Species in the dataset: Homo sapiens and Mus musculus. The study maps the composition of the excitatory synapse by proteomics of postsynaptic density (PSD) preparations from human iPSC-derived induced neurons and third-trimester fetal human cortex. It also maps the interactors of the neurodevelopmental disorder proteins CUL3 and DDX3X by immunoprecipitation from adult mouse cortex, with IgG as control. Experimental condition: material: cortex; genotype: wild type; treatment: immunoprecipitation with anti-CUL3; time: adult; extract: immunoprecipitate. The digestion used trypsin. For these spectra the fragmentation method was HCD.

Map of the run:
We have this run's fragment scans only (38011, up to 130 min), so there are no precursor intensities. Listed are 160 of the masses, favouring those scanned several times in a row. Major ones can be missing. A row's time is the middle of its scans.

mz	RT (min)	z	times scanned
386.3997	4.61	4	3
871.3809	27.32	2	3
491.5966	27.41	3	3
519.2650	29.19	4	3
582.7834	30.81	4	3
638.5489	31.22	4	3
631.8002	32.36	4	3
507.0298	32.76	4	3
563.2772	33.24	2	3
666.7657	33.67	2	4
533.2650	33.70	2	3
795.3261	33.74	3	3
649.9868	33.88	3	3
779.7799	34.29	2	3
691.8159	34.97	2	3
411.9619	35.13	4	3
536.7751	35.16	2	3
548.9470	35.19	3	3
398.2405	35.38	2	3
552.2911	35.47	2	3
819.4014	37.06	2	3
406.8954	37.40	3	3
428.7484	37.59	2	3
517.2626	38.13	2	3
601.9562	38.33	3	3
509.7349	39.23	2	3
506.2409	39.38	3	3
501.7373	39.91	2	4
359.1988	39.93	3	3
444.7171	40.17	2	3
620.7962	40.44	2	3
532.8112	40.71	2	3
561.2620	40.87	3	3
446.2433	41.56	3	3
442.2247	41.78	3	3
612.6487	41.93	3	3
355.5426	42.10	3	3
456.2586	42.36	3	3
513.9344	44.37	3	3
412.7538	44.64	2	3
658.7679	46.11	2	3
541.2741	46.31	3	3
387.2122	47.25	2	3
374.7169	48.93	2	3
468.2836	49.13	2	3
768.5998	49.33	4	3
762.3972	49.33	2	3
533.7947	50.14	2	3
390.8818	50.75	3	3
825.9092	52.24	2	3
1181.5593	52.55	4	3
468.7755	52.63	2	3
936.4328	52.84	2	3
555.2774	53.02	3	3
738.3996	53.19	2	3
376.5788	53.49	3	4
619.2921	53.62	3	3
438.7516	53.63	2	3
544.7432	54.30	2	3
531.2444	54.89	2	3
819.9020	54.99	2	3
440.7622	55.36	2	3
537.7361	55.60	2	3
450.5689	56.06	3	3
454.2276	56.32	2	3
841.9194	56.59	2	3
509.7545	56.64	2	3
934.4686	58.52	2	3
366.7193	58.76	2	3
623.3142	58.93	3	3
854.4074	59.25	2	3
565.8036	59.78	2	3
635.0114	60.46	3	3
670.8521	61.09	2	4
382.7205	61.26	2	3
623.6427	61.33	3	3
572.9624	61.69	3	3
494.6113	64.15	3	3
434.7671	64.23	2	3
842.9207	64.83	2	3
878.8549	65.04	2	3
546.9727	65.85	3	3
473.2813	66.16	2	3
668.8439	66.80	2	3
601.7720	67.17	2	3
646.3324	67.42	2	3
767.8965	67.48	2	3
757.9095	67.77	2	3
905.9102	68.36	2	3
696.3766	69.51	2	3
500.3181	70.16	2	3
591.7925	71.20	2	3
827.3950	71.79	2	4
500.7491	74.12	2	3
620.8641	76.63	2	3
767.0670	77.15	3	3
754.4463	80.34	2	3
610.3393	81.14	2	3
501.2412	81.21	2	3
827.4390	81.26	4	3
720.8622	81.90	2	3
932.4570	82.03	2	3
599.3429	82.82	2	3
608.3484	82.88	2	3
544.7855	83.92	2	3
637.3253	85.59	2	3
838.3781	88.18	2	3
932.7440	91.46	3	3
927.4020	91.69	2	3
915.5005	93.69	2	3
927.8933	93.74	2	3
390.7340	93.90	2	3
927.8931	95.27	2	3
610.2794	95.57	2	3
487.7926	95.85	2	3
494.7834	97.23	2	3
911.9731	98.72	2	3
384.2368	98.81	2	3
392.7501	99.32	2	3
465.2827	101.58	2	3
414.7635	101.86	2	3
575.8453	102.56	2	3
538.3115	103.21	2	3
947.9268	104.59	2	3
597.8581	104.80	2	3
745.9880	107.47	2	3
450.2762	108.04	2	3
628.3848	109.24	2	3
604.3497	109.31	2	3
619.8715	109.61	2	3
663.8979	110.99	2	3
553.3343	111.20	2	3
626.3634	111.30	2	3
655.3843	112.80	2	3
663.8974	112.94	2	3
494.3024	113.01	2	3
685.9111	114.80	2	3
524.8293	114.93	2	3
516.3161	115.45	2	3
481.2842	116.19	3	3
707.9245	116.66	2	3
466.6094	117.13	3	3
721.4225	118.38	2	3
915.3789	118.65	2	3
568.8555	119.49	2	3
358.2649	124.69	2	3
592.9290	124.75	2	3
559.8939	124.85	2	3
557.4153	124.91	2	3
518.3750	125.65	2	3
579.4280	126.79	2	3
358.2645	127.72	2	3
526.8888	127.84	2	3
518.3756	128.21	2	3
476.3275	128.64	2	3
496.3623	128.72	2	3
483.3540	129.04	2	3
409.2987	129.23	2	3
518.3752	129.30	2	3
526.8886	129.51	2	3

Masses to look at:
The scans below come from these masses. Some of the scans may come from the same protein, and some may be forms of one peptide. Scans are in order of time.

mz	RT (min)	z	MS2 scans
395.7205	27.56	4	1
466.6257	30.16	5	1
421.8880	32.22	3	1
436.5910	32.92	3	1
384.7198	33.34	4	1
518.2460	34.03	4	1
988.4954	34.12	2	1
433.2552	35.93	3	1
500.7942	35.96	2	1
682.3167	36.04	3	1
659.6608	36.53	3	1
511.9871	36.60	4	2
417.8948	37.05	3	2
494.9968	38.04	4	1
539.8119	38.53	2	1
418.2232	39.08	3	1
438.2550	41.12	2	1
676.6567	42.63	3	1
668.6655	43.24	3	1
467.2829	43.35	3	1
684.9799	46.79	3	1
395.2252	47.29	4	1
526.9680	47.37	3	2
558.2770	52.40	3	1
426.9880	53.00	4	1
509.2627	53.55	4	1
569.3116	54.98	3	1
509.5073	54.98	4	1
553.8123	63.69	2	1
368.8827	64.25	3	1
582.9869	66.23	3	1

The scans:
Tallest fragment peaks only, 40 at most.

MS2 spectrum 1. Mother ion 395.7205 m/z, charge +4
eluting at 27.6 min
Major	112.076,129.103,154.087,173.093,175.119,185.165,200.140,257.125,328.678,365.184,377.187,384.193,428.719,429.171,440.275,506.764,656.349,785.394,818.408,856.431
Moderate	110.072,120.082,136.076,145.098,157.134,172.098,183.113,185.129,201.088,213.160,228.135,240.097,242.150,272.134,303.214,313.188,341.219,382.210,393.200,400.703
Fragment matches:
110.072,imm. H
173.093,int AE-CO
175.119,y1
185.165,a2
200.140,int QV-CO
201.088,int AE
213.160,b2
228.135,int QV
242.150,int LQ
257.125,int QQ
303.214,y2
328.678,y5^2
341.219,b3
384.193,y6-H2O^2
393.200,y6^2
428.719,y7^2
440.275,y3
506.764,y8^2
656.349,y5
785.394,y6
856.431,y7
Peptide call: VLQQVK[+27.9949]AESEHKR (highly likely)
Protein: Myosin-10 (Myh10, Q61879)

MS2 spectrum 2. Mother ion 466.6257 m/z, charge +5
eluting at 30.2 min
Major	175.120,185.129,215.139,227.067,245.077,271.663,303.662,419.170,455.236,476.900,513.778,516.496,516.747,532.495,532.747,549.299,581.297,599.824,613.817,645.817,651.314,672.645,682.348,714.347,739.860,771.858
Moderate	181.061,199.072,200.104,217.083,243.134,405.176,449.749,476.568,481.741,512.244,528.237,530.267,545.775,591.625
Fragment matches:
175.120,y1
185.129,b2
271.663,y4-CH4SO^2
303.662,y4^2
419.170,int DM[+15.9949]R
449.749,y7-CH4SO^2
476.568,y11^3
476.900,y11^3+i
481.741,y7^2
513.778,y8-CH4SO^2
545.775,y8^2
549.299,y9-CH4SO^2
581.297,y9^2
613.817,y10-CH4SO^2
645.817,y10^2
672.645,y16^3
682.348,y11-CH4SO^2
714.347,y11^2
739.860,y12-CH4SO^2
771.858,y12^2
Peptide call: ALEDETKN[+0.9840]HEAQIQDM[+15.9949]RQR (highly likely); alternatively ALEDETKNHEAQIQDM[+15.9949]RQR via the M+1 peak (less likely)
Protein: Myosin-10 (Myh10, Q61879)

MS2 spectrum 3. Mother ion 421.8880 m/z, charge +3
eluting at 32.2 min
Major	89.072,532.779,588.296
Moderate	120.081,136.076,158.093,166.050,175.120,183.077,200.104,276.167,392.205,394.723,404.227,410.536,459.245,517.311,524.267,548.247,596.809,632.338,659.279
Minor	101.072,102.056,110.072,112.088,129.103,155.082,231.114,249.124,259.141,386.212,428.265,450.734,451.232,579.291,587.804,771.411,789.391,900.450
Fragment matches:
101.072,imm. Q
102.056,imm. E
112.088,imm. R-NH3
120.081,imm. F
158.093,y1-NH3
175.120,y1
183.077,b2-NH3
200.104,b2
259.141,y2-NH3
276.167,y2
386.212,y3-H2O
394.723,y6^2
404.227,y3
450.734,y7-NH3^2
451.232,y7-NH3^2+i
459.245,y7^2
517.311,y4
524.267,y8-NH3^2
532.779,y8^2
548.247,int FERD
587.804,y9-H2O^2
588.296,y9-NH3^2
596.809,y9^2
632.338,y5
771.411,y6-NH3
900.450,y7-NH3
Peptide call: AQFERDLQTR (almost certain)
Protein: Myosin-10 (Myh10, Q61879)

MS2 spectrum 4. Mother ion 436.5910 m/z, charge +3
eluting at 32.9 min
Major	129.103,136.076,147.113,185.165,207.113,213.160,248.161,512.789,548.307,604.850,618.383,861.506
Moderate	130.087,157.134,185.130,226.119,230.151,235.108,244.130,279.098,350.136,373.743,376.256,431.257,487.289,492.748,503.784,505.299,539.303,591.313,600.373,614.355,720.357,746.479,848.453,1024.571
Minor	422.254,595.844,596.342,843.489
Fragment matches:
129.103,y1-H2O
130.087,y1-NH3
136.076,imm. Y
147.113,y1
157.134,int LA-CO
185.130,int LA
185.165,a2
207.113,int AY-CO
213.160,b2
230.151,y2-H2O
235.108,int AY
244.130,int DK
248.161,y2
279.098,int YD
350.136,int AYD
373.743,y6^2
376.256,y3
422.254,y7-H2O^2
431.257,y7^2
487.289,y4-H2O
503.784,y8-H2O^2
505.299,y4
512.789,y8^2
539.303,y9-H2O^2
548.307,y9^2
595.844,y10-H2O^2
596.342,y10-NH3^2
600.373,y5-H2O
604.850,y10^2
618.383,y5
746.479,y6
843.489,y7-H2O
861.506,y7
1024.571,y8
Peptide call: VLAYDKLEKTK (almost certain)
Protein: Myosin-10 (Myh10, Q61879)

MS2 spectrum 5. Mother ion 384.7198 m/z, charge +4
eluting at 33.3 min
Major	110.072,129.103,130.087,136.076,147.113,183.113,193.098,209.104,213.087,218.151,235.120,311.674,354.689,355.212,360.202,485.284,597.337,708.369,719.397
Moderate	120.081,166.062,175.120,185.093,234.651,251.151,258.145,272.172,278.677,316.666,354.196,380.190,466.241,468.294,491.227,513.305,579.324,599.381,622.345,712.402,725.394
Fragment matches:
110.072,imm. H
129.103,a1
130.087,y1-NH3
147.113,y1
218.151,y2
234.651,y4^2
354.196,y6-H2O^2
354.689,y6-NH3^2
355.212,y3
468.294,y4
513.305,b4
579.324,y5-H2O
597.337,y5
708.369,y6-NH3
712.402,b6
725.394,y6
Peptide call: [+27.9949]-KKLDAQVQELHAK (about even); alternatively KK[+27.9949]LDAQVQELHAK (less likely); alternatively K[+27.9949]KLDAQVQELHAK (less likely)
Protein: Myosin-10 (Myh10, Q61879)

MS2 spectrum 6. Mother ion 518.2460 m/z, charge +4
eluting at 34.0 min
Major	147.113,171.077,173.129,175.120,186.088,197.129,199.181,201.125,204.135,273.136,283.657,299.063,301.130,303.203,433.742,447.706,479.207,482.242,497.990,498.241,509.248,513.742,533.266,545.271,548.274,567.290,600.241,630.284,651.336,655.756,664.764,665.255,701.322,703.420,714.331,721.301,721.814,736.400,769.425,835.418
Fragment matches:
147.113,y1
204.135,y2
283.657,b5-H2O^2
303.203,y3
479.207,b8-H2O^2
513.742,p-H2O^4
548.274,y10^2
567.290,b5-NH3
714.331,b6-NH3
835.418,y8
Peptide call: QLRADM[+15.9949]EDLM[+15.9949]SSKDDVGK (highly likely)
Protein: Myosin-10 (Myh10, Q61879)

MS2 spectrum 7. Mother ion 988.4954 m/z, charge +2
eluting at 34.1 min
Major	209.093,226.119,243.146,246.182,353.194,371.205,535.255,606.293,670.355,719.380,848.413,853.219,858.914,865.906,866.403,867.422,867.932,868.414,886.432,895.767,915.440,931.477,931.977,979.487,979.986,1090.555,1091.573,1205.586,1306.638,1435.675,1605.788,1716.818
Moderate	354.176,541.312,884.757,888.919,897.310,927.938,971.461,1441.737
Fragment matches:
226.119,b2-NH3
243.146,b2
246.182,y2
353.194,b3-H2O
354.176,b3-NH3
371.205,b3
535.255,y4
541.312,b5
606.293,y5
670.355,b6
719.380,y6
848.413,y7
858.914,y15-NH3^2
865.906,b15^2
866.403,b15^2+i
867.422,y15^2
868.414,b8-H2O
886.432,b8
915.440,b16^2
931.477,y16^2
931.977,y16^2+i
979.487,p-H2O^2
979.986,p-NH3^2
1090.555,y9
1205.586,y10
1306.638,y11
1435.675,y12
1441.737,b13
1605.788,y14
1716.818,y15-NH3
Peptide call: NKQGLETDNKELAC[+57.0215]EVK (almost certain)
Protein: Myosin-10 (Myh10, Q61879)

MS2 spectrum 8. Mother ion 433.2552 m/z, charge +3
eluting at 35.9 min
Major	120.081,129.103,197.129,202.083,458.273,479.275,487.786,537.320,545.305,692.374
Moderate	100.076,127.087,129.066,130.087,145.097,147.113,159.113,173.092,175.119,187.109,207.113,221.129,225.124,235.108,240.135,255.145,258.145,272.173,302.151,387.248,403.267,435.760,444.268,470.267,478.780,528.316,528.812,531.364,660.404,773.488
Fragment matches:
129.103,y1-H2O
130.087,y1-NH3
147.113,y1
159.113,int VS-CO
187.109,int VS
197.129,a2
202.083,int SN
207.113,b2-H2O
225.124,b2
258.145,y2-NH3
387.248,y6^2
403.267,y3
435.760,y7-NH3^2
444.268,y7^2
478.780,y8-H2O^2
479.275,y8-NH3^2
487.786,y8^2
528.316,y9-H2O^2
528.812,y9-NH3^2
531.364,y4
537.320,y9^2
660.404,y5
773.488,y6
Peptide call: [-17.0265]-QIVSNLEKKQK (about even); alternatively [-17.0265]-QLVSNLEKKQK (about even)
Protein: Myosin-10 (Myh10, Q61879) (or a close relative)

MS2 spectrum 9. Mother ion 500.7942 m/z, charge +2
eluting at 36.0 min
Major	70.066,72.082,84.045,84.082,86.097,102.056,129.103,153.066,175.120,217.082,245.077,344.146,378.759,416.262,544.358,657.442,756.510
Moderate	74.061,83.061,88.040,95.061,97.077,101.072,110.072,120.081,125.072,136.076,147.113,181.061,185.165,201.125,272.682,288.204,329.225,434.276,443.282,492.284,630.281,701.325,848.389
Fragment matches:
72.082,imm. V
84.045,imm. E-H2O
84.082,imm. K-NH3
86.097,imm. L/I
88.040,a1
101.072,imm. Q
102.056,imm. E
175.120,y1
217.082,a2
245.077,b2
272.682,y4^2
288.204,y2
329.225,y5^2
344.146,b3
378.759,y6^2
416.262,y3
434.276,y7-H2O^2
443.282,y7^2
492.284,p-NH3^2
544.358,y4
657.442,y5
756.510,y6
Peptide call: DEVIKQLR (almost certain)
Protein: Myosin-10 (Myh10, Q61879)

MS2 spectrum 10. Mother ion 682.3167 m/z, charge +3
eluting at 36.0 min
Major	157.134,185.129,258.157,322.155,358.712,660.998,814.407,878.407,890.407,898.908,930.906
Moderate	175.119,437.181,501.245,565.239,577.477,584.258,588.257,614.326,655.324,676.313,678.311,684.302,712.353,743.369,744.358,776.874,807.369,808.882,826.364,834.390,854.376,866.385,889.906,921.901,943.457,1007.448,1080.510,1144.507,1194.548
Fragment matches:
157.134,a2
175.119,y1
185.129,b2
258.157,y2-CH4SO
322.155,y2
437.181,y3
501.245,y4-CH4SO
565.239,y4
614.326,y5-CH4SO
676.313,p-H2O^3
684.302,b12^2
712.353,y12-CH4SO^2
743.369,y6-CH4SO
744.358,y12^2
807.369,y6
814.407,y7-CH4SO
834.390,y14-CH4SO^2
866.385,y14^2
878.407,y7
898.908,y15-CH4SO^2
921.901,y15-H2O^2
930.906,y15^2
1007.448,y8
1080.510,y9-CH4SO
1144.507,y9
1194.548,y10-CH4SO
Peptide call: ALEDETKNHEAQ[+0.9840]IQDM[+15.9949]R (highly likely)
Protein: Myosin-10 (Myh10, Q61879)

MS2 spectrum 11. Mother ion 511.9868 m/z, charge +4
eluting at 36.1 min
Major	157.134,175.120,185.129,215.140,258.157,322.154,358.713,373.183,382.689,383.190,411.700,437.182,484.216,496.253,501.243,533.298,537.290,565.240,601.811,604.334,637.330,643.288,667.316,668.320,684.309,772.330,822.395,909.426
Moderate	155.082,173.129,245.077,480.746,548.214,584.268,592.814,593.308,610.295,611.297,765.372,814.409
The same neutral mass as scan 10, in a different charge state and at about the same time. Recurring here: scan 10's b2, b12^2, y1, y2, y3 and y4.
Fragment matches:
157.134,a2
175.120,y1
185.129,b2
258.157,y2-CH4SO
322.154,y2
373.183,y3-CH4SO
437.182,y3
501.243,y4-CH4SO
548.214,y4-NH3
565.240,y4
584.268,b10^2
684.309,b12^2
814.409,y7-CH4SO
Peptide call: ALEDETKNHEAQ[+0.9840]IQDM[+15.9949]R (more likely than not); alternatively ALEDETKN[+0.9840]HEAQIQDM[+15.9949]R (less likely)
Protein: Myosin-10 (Myh10, Q61879)

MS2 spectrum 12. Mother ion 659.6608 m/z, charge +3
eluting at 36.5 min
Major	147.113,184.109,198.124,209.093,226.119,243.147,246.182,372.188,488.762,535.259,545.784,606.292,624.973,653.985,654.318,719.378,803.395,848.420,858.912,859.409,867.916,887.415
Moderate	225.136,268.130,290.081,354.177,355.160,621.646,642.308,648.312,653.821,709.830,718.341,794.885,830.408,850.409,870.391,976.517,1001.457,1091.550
Compared with scan 7, the neutral mass is about 0.98 Da heavier. Recurring here: that scan's b2, y2, y4, y5, y6 and y7. Shifted by that mass, divided by the ion's charge: scan 7's b3 to 372.188, b8 to 887.415, y15^2 to 867.916.
Fragment matches:
147.113,y1
225.136,b2-H2O
226.119,b2-NH3
243.147,b2
246.182,y2
268.130,y4^2
290.081,int C[+57.0215]E
354.177,b3-H2O
355.160,b3-NH3
372.188,b3
488.762,y8^2
535.259,y4
545.784,y9^2
606.292,y5
621.646,y16^3
653.821,y11^2
653.985,p-NH3^3
654.318,b6-NH3
709.830,y12-NH3^2
718.341,y12^2
719.378,y6
794.885,y14-NH3^2
803.395,y14^2
830.408,y7-H2O
848.420,y7
858.912,y15-H2O^2
859.409,y15-NH3^2
867.916,y15^2
870.391,b8-NH3
887.415,b8
976.517,y8
1001.457,b9
Peptide call: NKQ[+0.9840]GLETDNKELAC[+57.0215]EVK (almost certain)
Protein: Myosin-10 (Myh10, Q61879)

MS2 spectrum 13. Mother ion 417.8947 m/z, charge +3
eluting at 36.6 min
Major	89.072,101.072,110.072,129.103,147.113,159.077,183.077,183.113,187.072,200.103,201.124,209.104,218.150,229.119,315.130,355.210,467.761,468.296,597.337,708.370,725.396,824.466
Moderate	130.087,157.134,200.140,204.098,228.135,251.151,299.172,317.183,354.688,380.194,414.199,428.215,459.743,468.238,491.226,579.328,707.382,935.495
Fragment matches:
101.072,imm. Q
110.072,imm. H
129.103,y1-H2O
130.087,y1-NH3
147.113,y1
159.077,int DA-CO
187.072,int DA
200.103,int AQ
200.140,y2-H2O
201.124,a2
209.104,int HA
218.150,y2
228.135,int QV
229.119,b2
251.151,int LH
299.172,y5^2
315.130,int DAQ
354.688,y6-NH3^2
355.210,y3
380.194,int ELH
414.199,int DAQV
428.215,b4
467.761,y8-H2O^2
468.296,y4
579.328,y5-H2O
597.337,y5
707.382,y6-H2O
708.370,y6-NH3
725.396,y6
824.466,y7
935.495,y8-NH3
Peptide call: LDAQVQELHAK (almost certain)
Protein: Myosin-10 (Myh10, Q61879)

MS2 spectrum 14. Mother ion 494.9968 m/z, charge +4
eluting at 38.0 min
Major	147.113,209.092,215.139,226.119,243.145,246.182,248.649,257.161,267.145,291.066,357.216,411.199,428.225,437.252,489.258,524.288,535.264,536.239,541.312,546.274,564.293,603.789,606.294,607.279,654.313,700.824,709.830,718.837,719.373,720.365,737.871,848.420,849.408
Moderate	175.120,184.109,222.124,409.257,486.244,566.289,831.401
Same neutral mass as scan 12, in a different charge state, but 2 min later. A modification may sit on another residue here, which would move the fragments between the two sites. The peaks in common include scan 12's b2, y1, y2, y5, y6 and y7.
Fragment matches:
147.113,y1
226.119,b2-NH3
243.145,b2
246.182,y2
257.161,int KQ
357.216,y3-H2O
411.199,b4-NH3
428.225,b4
524.288,b5-NH3
541.312,b5
546.274,y9^2
603.789,y10^2
606.294,y5
654.313,y11^2
709.830,y12-H2O^2
718.837,y12^2
719.373,y6
831.401,y7-NH3
848.420,y7
Peptide call: NKQGLETDN[+0.9840]KELAC[+57.0215]EVK (more likely than not)
Protein: Myosin-10 (Myh10, Q61879), if the peptide is right

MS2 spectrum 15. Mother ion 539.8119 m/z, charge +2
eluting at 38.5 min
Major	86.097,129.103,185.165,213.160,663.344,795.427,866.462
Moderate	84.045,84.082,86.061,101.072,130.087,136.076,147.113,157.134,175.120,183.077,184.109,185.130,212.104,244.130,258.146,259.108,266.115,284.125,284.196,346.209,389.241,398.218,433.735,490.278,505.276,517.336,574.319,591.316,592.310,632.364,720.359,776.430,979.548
Relative to scan 4, the neutral mass is about 229.14 Da lighter. The peaks in common include that scan's b2 and y1. Shifted by that mass, divided by the ion's charge: that scan's y5 to 389.241 (y3 here), y6 to 517.336 (y4 here), y7 to 632.364 (y5 here), y8 to 795.427 (y6 here), y8^2 to 398.218 (y6^2 here).
Fragment matches:
84.045,imm. E-H2O
84.082,imm. K-NH3
86.097,imm. L/I
129.103,y1-H2O
130.087,y1-NH3
136.076,imm. Y
147.113,y1
157.134,int LA-CO
185.130,int LA
185.165,a2
213.160,b2
244.130,int DK
258.146,y2-H2O
284.196,b3
389.241,y3
398.218,y6^2
433.735,y7^2
490.278,y8^2
517.336,y4
632.364,y5
795.427,y6
866.462,y7
979.548,y8
Peptide call: VLAYDKLEK (almost certain)
Protein: Myosin-10 (Myh10, Q61879)

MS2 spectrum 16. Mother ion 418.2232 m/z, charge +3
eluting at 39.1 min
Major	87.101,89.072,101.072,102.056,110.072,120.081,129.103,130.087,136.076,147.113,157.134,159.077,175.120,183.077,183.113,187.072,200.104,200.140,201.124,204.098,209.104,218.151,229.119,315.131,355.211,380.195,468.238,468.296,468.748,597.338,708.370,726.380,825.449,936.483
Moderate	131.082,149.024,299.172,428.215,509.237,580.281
Compared with scan 13, the neutral mass is about 0.99 Da heavier. Recurring here: that scan's b2, b4, y1, y2, y3, y4, y5 and y5^2. Shifted by that mass: that scan's y6 to 726.380, y7 to 825.449.
Fragment matches:
101.072,imm. Q
102.056,imm. E
110.072,imm. H
129.103,y1-H2O
130.087,y1-NH3
147.113,y1
159.077,int DA-CO
187.072,int DA
200.104,int AQ
200.140,y2-H2O
201.124,a2
209.104,int HA
218.151,y2
229.119,b2
299.172,y5^2
315.131,int DAQ
355.211,y3
380.195,int ELH
428.215,b4
468.296,y4
468.748,y8-NH3^2
509.237,int Q[+0.9840]ELH
597.338,y5
708.370,y6-H2O
726.380,y6
825.449,y7
936.483,y8-NH3
Peptide call: LDAQVQ[+0.9840]ELHAK (almost certain)
Protein: Myosin-10 (Myh10, Q61879)

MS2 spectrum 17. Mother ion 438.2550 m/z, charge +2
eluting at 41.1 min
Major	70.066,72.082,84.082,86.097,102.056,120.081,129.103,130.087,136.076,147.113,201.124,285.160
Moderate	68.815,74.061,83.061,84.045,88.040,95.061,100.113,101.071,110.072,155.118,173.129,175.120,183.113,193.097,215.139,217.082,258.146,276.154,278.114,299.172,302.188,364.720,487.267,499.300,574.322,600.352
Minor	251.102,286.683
Fragment matches:
84.045,imm. E-H2O
84.082,imm. K-NH3
86.097,imm. L/I
102.056,imm. E
120.081,imm. F
129.103,y1-H2O
130.087,y1-NH3
147.113,y1
258.146,y2-H2O
276.154,y2
285.160,b2-NH3
299.172,int ANL
302.188,b2
487.267,b4
574.322,y5
600.352,b5
Peptide call: [+26.0157]-FKANLEK (more likely than not)
Protein: Myosin-10 (Myh10, Q61879), if the peptide is right

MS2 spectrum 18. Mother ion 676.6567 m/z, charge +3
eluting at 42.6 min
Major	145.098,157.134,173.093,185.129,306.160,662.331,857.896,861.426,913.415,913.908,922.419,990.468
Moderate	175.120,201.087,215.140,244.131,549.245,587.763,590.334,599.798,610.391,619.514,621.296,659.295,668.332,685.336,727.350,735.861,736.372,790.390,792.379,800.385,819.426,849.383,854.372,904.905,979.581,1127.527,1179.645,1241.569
Relative to scan 10, this peptide measures about 16.98 Da lighter. Recurring here: that scan's b2 and y1. Moved by the same mass, divided by the ion's charge: that scan's y6 to 790.390, y7 to 861.426, y8 to 990.468, y9 to 1127.527, y12^2 to 735.861.
Fragment matches:
157.134,a2
173.093,int EA-CO
175.120,y1
185.129,b2
201.087,int EA
306.160,y2
549.245,y4
659.295,b6
662.331,y5
685.336,y11^2
727.350,y12-NH3^2
735.861,y12^2
790.390,y6
800.385,y13^2
849.383,y14-NH3^2
857.896,y14^2
861.426,y7
913.415,y15-H2O^2
913.908,y15-NH3^2
922.419,y15^2
990.468,y8
1127.527,y9
1241.569,y10
Peptide call: ALEDETKNHEAQIQDMR (almost certain)
Protein: Myosin-10 (Myh10, Q61879)

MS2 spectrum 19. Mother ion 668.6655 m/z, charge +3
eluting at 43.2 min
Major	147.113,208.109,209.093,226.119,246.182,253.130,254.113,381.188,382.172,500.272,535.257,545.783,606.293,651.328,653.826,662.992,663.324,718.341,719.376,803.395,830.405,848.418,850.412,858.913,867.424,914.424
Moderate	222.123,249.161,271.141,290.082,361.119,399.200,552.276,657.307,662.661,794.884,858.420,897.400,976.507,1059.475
Relative to scan 7, the neutral mass is about 28.00 Da heavier. The peaks in common include scan 7's y2, y4, y5, y6, y7 and y15^2. Moved by the same mass: that scan's b2 to 271.141, b3 to 399.200, b8 to 914.424.
Fragment matches:
147.113,y1
246.182,y2
253.130,b2-H2O
254.113,b2-NH3
271.141,b2
290.082,int C[+57.0215]E
361.119,int AC[+57.0215]E
381.188,b3-H2O
382.172,b3-NH3
399.200,b3
535.257,y4
545.783,y9^2
552.276,b5-NH3
606.293,y5
653.826,y11^2
662.661,p-H2O^3
662.992,p-NH3^3
663.324,p-NH3^3+i
718.341,y12^2
719.376,y6
794.884,y14-NH3^2
803.395,y14^2
830.405,y7-H2O
848.418,y7
858.420,y15-H2O^2
858.913,y15-NH3^2
867.424,y15^2
897.400,b8-NH3
914.424,b8
976.507,y8
Peptide call: [+27.9949]-NKQGLETDNKELAC[+57.0215]EVK (highly likely)
Protein: Myosin-10 (Myh10, Q61879)

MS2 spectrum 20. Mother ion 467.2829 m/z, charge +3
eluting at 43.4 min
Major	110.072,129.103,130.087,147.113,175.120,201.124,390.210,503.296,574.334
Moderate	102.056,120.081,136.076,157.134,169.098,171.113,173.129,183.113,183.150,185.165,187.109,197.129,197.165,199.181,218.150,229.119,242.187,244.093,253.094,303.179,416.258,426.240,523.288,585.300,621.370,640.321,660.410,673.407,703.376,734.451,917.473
Fragment matches:
102.056,imm. E
175.120,y1
242.187,b2
303.179,y2
390.210,y3
503.296,y4
523.288,y9^2
574.334,y5
703.376,y6
917.473,y8
Peptide call: KLLKDVEALSQR (almost certain)
Protein: Myosin-10 (Myh10, Q61879)

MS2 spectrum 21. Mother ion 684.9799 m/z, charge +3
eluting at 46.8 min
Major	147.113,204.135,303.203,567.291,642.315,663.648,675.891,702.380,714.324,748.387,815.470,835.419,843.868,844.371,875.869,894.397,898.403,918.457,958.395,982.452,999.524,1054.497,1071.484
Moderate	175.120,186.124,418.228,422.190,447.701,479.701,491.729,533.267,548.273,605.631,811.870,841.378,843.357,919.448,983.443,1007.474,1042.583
Compared with scan 6, the neutral mass is about 17.04 Da lighter. The peaks in common include scan 6's y1, y2, y3, y8 and y10^2.
Fragment matches:
147.113,y1
186.124,y2-H2O
204.135,y2
303.203,y3
418.228,y4
422.190,b7^2
479.701,b8^2
491.729,y9^2
548.273,y10^2
567.291,b5
663.648,p-CH4SO^3
714.324,b6
748.387,y7
835.419,y8
875.869,b15^2
894.397,b8-CH4SO
918.457,y9-CH4SO
958.395,b8
982.452,y9
1071.484,b9
Peptide call: [-17.0265]-QLRADM[+15.9949]EDLM[+15.9949]SSKDDVGK (almost certain)
Protein: Myosin-10 (Myh10, Q61879)

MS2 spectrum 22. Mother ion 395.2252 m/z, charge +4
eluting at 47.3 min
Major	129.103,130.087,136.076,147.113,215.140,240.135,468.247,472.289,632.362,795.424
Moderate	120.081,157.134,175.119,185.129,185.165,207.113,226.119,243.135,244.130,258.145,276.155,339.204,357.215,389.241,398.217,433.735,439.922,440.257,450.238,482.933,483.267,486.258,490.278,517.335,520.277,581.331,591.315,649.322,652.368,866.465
Compared with scan 15, this peptide measures about 499.26 Da heavier. Shared peaks include scan 15's y3, y4, y5, y6, y6^2, y7, y7^2 and y8^2.
Fragment matches:
129.103,y1-H2O
130.087,y1-NH3
136.076,imm. Y
147.113,y1
157.134,int LA-CO
185.129,int LA
215.140,a2
243.135,b2
244.130,int DK
258.145,y2-H2O
276.155,y2
339.204,int EKV-H2O
357.215,int EKV
389.241,y3
398.217,y6^2
433.735,y7^2
486.258,int EEKV
490.278,y8^2
517.335,y4
520.277,int YDKL
581.331,b5-H2O
632.362,y5
795.424,y6
866.465,y7
Peptide call: LEEKVLAYDKLEK (almost certain)
Protein: Myosin-10 (Myh10, Q61879)

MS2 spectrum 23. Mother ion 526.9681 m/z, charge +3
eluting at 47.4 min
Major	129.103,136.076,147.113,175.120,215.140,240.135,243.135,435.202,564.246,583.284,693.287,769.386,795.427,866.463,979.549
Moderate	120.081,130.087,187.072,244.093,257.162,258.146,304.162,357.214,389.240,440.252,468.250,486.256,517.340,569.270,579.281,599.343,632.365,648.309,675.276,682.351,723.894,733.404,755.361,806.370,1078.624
Fragment matches:
129.103,y1-H2O
130.087,y1-NH3
136.076,imm. Y
147.113,y1
215.140,a2
243.135,b2
258.146,y2-H2O
357.214,int EKV
389.240,y3
486.256,int EEKV
517.340,y4
599.343,b5
632.365,y5
723.894,y12-H2O^2
795.427,y6
866.463,y7
979.549,y8
1078.624,y9
Peptide call: LEEKVLAYDKLEK via the M+1 peak (almost certain)
Protein: Myosin-10 (Myh10, Q61879)

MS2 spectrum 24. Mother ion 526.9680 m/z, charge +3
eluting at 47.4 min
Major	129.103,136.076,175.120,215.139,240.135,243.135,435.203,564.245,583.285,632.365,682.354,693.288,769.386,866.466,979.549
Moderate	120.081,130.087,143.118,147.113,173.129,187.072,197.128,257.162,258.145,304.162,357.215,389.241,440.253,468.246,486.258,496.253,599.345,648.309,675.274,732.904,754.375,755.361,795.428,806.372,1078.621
Fragment matches:
129.103,y1-H2O
130.087,y1-NH3
136.076,imm. Y
147.113,y1
215.139,a2
243.135,b2
258.145,y2-H2O
357.215,int EKV
389.241,y3
486.258,int EEKV
599.345,b5
632.365,y5
732.904,y12^2
795.428,y6
866.466,y7
979.549,y8
1078.621,y9
Peptide call: LEEKVLAYDKLEK via the M+1 peak (almost certain)
Protein: Myosin-10 (Myh10, Q61879)

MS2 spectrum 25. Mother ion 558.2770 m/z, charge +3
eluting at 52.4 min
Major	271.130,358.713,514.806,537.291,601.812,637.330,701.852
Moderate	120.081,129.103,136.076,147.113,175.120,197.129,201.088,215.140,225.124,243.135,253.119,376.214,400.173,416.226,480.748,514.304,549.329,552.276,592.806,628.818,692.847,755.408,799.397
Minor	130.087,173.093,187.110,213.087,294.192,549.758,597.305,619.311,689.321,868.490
Fragment matches:
173.093,int EA-CO
175.120,y1
201.088,int EA
243.135,a2
253.119,b2-H2O
271.130,b2
294.192,y4^2
358.713,y5^2
400.173,b3
416.226,y6^2
480.748,y7^2
537.291,y8^2
552.276,p-H2O^3
592.806,y9-H2O^2
601.812,y9^2
628.818,y10-NH3^2
637.330,y10^2
692.847,y11-H2O^2
701.852,y11^2
Peptide call: [+27.9949]-ELEAELEDERKQR (highly likely)
Protein: Myosin-10 (Myh10, Q61879)

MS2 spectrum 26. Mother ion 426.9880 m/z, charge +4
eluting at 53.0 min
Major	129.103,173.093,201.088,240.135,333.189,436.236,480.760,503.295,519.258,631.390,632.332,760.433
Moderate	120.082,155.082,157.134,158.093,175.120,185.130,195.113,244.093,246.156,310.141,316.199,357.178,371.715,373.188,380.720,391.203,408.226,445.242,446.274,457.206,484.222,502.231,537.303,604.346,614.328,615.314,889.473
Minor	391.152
Fragment matches:
120.082,imm. F
157.134,int LA-CO
158.093,y1-NH3
173.093,int AE-CO
175.120,y1
185.130,int LA
201.088,int AE
244.093,int DQ
246.156,y2
316.199,y6^2
333.189,y3
357.178,int DQL
371.715,y7-H2O^2
373.188,b3-H2O
380.720,y7^2
436.236,y8-H2O^2
445.242,y8^2
446.274,y4
480.760,y9^2
502.231,b4-NH3
503.295,y5
519.258,b4
537.303,y10^2
614.328,b5-H2O
615.314,b5-NH3
631.390,y6
760.433,y7
889.473,y8
Peptide call: KFDQLLAEEKGISAR (almost certain)
Protein: Myosin-10 (Myh10, Q61879)

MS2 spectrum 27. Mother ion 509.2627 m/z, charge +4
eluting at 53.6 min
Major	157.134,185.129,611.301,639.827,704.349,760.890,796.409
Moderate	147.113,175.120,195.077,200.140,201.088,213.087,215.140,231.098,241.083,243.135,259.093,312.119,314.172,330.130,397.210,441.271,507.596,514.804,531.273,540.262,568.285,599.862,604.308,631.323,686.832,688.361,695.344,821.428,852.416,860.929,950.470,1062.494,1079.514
Fragment matches:
147.113,y1
157.134,a2
185.129,b2
200.140,int AK
201.088,int EA
215.140,int LE-CO
231.098,int EE-CO
241.083,int EE-H2O
243.135,int LE
259.093,int EE
312.119,int EEA-H2O
314.172,b3
330.130,int EEA
507.596,y12^3
531.273,y13^3
540.262,y8^2
604.308,y9^2
639.827,y10^2
695.344,y11-H2O^2
704.349,y11^2
760.890,y12^2
796.409,y13^2
821.428,y6
852.416,y14-NH3^2
860.929,y14^2
950.470,y7
1062.494,y8-NH3
1079.514,y8
Peptide call: ALEEALEAKEEFERQNK (almost certain)
Protein: Myosin-10 (Myh10, Q61879)

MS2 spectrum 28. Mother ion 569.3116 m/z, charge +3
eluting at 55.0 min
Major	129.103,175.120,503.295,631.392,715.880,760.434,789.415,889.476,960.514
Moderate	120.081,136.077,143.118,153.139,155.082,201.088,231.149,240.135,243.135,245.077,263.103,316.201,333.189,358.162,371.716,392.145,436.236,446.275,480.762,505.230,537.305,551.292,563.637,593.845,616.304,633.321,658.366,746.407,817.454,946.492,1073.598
Relative to scan 26, the neutral mass is about 0.99 Da heavier. Shared peaks include scan 26's y4, y5, y6, y6^2, y7, y8, y9^2 and y10^2.
Fragment matches:
120.081,imm. F
175.120,y1
201.088,int AE
243.135,int Q[+0.9840]L
245.077,int DQ[+0.9840]
263.103,int FD
316.201,y6^2
333.189,y3
358.162,int DQ[+0.9840]L
371.716,y7-H2O^2
392.145,int FDQ[+0.9840]
436.236,y8-H2O^2
446.275,y4
480.762,y9^2
503.295,y5
505.230,int FDQ[+0.9840]L
537.305,y10^2
563.637,p-NH3^3
593.845,y11^2
616.304,b5-NH3
631.392,y6
633.321,b5
658.366,y12^2
715.880,y13^2
746.407,b6
760.434,y7
789.415,y14^2
817.454,b7
889.476,y8
946.492,b8
960.514,y9
1073.598,y10
Peptide call: KFDQ[+0.9840]LLAEEKGISAR (almost certain)
Protein: Myosin-10 (Myh10, Q61879)

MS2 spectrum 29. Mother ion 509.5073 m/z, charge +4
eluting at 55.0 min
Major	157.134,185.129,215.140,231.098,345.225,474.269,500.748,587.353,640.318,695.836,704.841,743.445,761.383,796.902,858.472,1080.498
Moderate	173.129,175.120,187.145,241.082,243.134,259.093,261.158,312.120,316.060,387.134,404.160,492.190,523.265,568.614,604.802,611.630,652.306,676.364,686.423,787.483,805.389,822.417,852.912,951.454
Compared with scan 27, this peptide measures about 0.98 Da heavier. Recurring here: that scan's b2. Shifted by that mass, divided by the ion's charge: that scan's y6 to 822.417, y7 to 951.454, y8 to 1080.498, y9^2 to 604.802, y10^2 to 640.318.
Fragment matches:
157.134,a2
185.129,b2
215.140,int LE-CO
231.098,int EE-CO
241.082,int EE-H2O
243.134,int LE
259.093,int EE
261.158,y2
604.802,y9^2
640.318,y10^2
695.836,y11-H2O^2
704.841,y11^2
761.383,y12^2
796.902,y13^2
805.389,y6-NH3
822.417,y6
852.912,y14-NH3^2
951.454,y7
1080.498,y8
Peptide call: ALEEALEAKEEFERQ[+0.9840]NK (highly likely); alternatively ALEEALEAKEEFERQN[+0.9840]K (less likely)
Protein: Myosin-10 (Myh10, Q61879)

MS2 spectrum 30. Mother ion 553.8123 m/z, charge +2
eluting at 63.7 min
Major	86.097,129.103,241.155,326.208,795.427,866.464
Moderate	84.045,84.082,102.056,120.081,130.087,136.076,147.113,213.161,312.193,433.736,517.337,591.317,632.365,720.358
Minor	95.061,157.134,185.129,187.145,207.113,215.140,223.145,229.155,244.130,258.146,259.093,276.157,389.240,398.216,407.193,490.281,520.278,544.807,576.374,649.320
Relative to scan 15, the neutral mass is about 28.00 Da heavier. Shared peaks include that scan's y3, y4, y5, y6, y6^2, y7, y7^2 and y8^2. Moved by the same mass: that scan's b2 to 241.155, b3 to 312.193.
Fragment matches:
84.045,imm. E-H2O
84.082,imm. K-NH3
86.097,imm. L/I
102.056,imm. E
129.103,y1-H2O
130.087,y1-NH3
136.076,imm. Y
147.113,y1
157.134,int LA-CO
185.129,int LA
213.161,a2
223.145,b2-H2O
241.155,b2
244.130,int DK
258.146,y2-H2O
276.157,y2
312.193,b3
389.240,y3
398.216,y6^2
407.193,int YDK
433.736,y7^2
490.281,y8^2
517.337,y4
520.278,int YDKL
544.807,p-H2O^2
632.365,y5
795.427,y6
866.464,y7
Peptide call: [+27.9949]-VLAYDKLEK (highly likely)
Protein: Myosin-10 (Myh10, Q61879)

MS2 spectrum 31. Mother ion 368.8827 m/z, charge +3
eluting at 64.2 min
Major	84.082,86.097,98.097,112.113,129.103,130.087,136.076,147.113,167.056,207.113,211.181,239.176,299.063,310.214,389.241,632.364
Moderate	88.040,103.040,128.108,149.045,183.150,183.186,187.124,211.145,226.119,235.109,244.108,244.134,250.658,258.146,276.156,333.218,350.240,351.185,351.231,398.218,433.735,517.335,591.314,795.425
Relative to scan 15, this peptide measures about 26.02 Da heavier. Shared peaks include scan 15's y1, y3, y4, y5, y6, y6^2 and y7^2. Moved by the same mass: that scan's b2 to 239.176, b3 to 310.214.
Fragment matches:
84.082,imm. K-NH3
86.097,imm. L/I
88.040,imm. D
98.097,a1
129.103,y1-H2O
130.087,y1-NH3
136.076,imm. Y
147.113,y1
207.113,int AY-CO
211.181,a2
235.109,int AY
239.176,b2
250.658,y4-NH3^2
258.146,y2-H2O
276.156,y2
310.214,b3
389.241,y3
398.218,y6^2
433.735,y7^2
517.335,y4
632.364,y5
795.425,y6
Peptide call: [+26.0157]-VLAYDKLEK (highly likely)
Protein: Myosin-10 (Myh10, Q61879)

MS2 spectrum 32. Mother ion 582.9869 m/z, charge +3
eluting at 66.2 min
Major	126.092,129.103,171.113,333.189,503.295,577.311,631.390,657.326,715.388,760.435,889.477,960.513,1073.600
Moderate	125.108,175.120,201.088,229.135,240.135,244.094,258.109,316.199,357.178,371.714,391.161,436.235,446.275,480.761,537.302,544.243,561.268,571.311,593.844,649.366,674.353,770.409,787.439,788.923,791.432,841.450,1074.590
Compared with scan 26, this peptide measures about 42.02 Da heavier. Shared peaks include scan 26's y4, y5, y6, y6^2, y7, y8, y9^2 and y10^2. Moved by the same mass: scan 26's b4 to 561.268.
Fragment matches:
171.113,b1
175.120,y1
201.088,int AE
244.094,int DQ
316.199,y6^2
333.189,y3
357.178,int DQL
371.714,y7-H2O^2
391.161,int FDQ
436.235,y8-H2O^2
446.275,y4
480.761,y9^2
503.295,y5
537.302,y10^2
544.243,b4-NH3
561.268,b4
577.311,p-NH3^3
593.844,y11^2
631.390,y6
649.366,y12-NH3^2
657.326,b5-NH3
674.353,b5
715.388,y13^2
760.435,y7
770.409,b6-NH3
787.439,b6
788.923,y14^2
841.450,b7-NH3
889.477,y8
960.513,y9
1073.600,y10
Peptide call: [+42.0106]-KFDQLLAEEKGISAR (highly likely)
Protein: Myosin-10 (Myh10, Q61879)

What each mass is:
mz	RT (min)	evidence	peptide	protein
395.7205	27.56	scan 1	VLQQVK[+27.9949]AESEHKR	Myh10
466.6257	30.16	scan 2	ALEDETKN[+0.9840]HEAQIQDM[+15.9949]RQR	Myh10
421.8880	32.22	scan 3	AQFERDLQTR	Myh10
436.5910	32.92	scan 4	VLAYDKLEKTK	Myh10
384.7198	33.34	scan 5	[+27.9949]-KKLDAQVQELHAK (site uncertain)	Myh10
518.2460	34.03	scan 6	QLRADM[+15.9949]EDLM[+15.9949]SSKDDVGK	Myh10
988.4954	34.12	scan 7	NKQGLETDNKELAC[+57.0215]EVK	Myh10
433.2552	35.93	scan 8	[-17.0265]-QIVSNLEKKQK (I or L uncertain)	Myh10 (or a close relative)
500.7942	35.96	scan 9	DEVIKQLR	Myh10
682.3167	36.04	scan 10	ALEDETKNHEAQ[+0.9840]IQDM[+15.9949]R	Myh10
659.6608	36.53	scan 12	NKQ[+0.9840]GLETDNKELAC[+57.0215]EVK	Myh10
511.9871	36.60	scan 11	ALEDETKNHEAQ[+0.9840]IQDM[+15.9949]R (site uncertain)	Myh10
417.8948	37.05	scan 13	LDAQVQELHAK	Myh10
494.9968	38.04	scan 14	NKQGLETDN[+0.9840]KELAC[+57.0215]EVK (uncertain)	Myh10, if the peptide is right
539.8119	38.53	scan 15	VLAYDKLEK	Myh10
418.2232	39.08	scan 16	LDAQVQ[+0.9840]ELHAK	Myh10
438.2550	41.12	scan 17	[+26.0157]-FKANLEK (uncertain)	Myh10, if the peptide is right
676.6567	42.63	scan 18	ALEDETKNHEAQIQDMR	Myh10
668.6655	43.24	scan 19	[+27.9949]-NKQGLETDNKELAC[+57.0215]EVK	Myh10
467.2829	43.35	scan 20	KLLKDVEALSQR	Myh10
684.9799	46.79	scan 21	[-17.0265]-QLRADM[+15.9949]EDLM[+15.9949]SSKDDVGK	Myh10
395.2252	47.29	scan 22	LEEKVLAYDKLEK	Myh10
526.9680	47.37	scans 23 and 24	LEEKVLAYDKLEK via the M+1 peak	Myh10
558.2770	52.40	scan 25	[+27.9949]-ELEAELEDERKQR	Myh10
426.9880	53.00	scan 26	KFDQLLAEEKGISAR	Myh10
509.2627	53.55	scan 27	ALEEALEAKEEFERQNK	Myh10
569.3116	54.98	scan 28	KFDQ[+0.9840]LLAEEKGISAR	Myh10
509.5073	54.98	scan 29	ALEEALEAKEEFERQ[+0.9840]NK (site uncertain)	Myh10
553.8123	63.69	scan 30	[+27.9949]-VLAYDKLEK	Myh10
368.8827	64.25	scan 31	[+26.0157]-VLAYDKLEK	Myh10
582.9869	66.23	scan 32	[+42.0106]-KFDQLLAEEKGISAR	Myh10

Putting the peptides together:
- Scans 1, 2, 3, 4, 5, 6, 7, 8, 9, 10, 11, 12, 13, 15, 16, 18, 19, 20, 21, 22, 23, 24, 25, 26, 27, 28, 29, 30, 31 and 32: 17 peptides of Myosin-10 (Myh10, Q61879). These scans cover residues 1182-1200, 1225-1267, 1396-1422, 1441-1466, 1491-1525, 1574-1583, 1600-1612 and 1641-1648 of its 1976 residues. 1 of the peptides could also come from a close relative. Scans 14 and 17 may belong here too.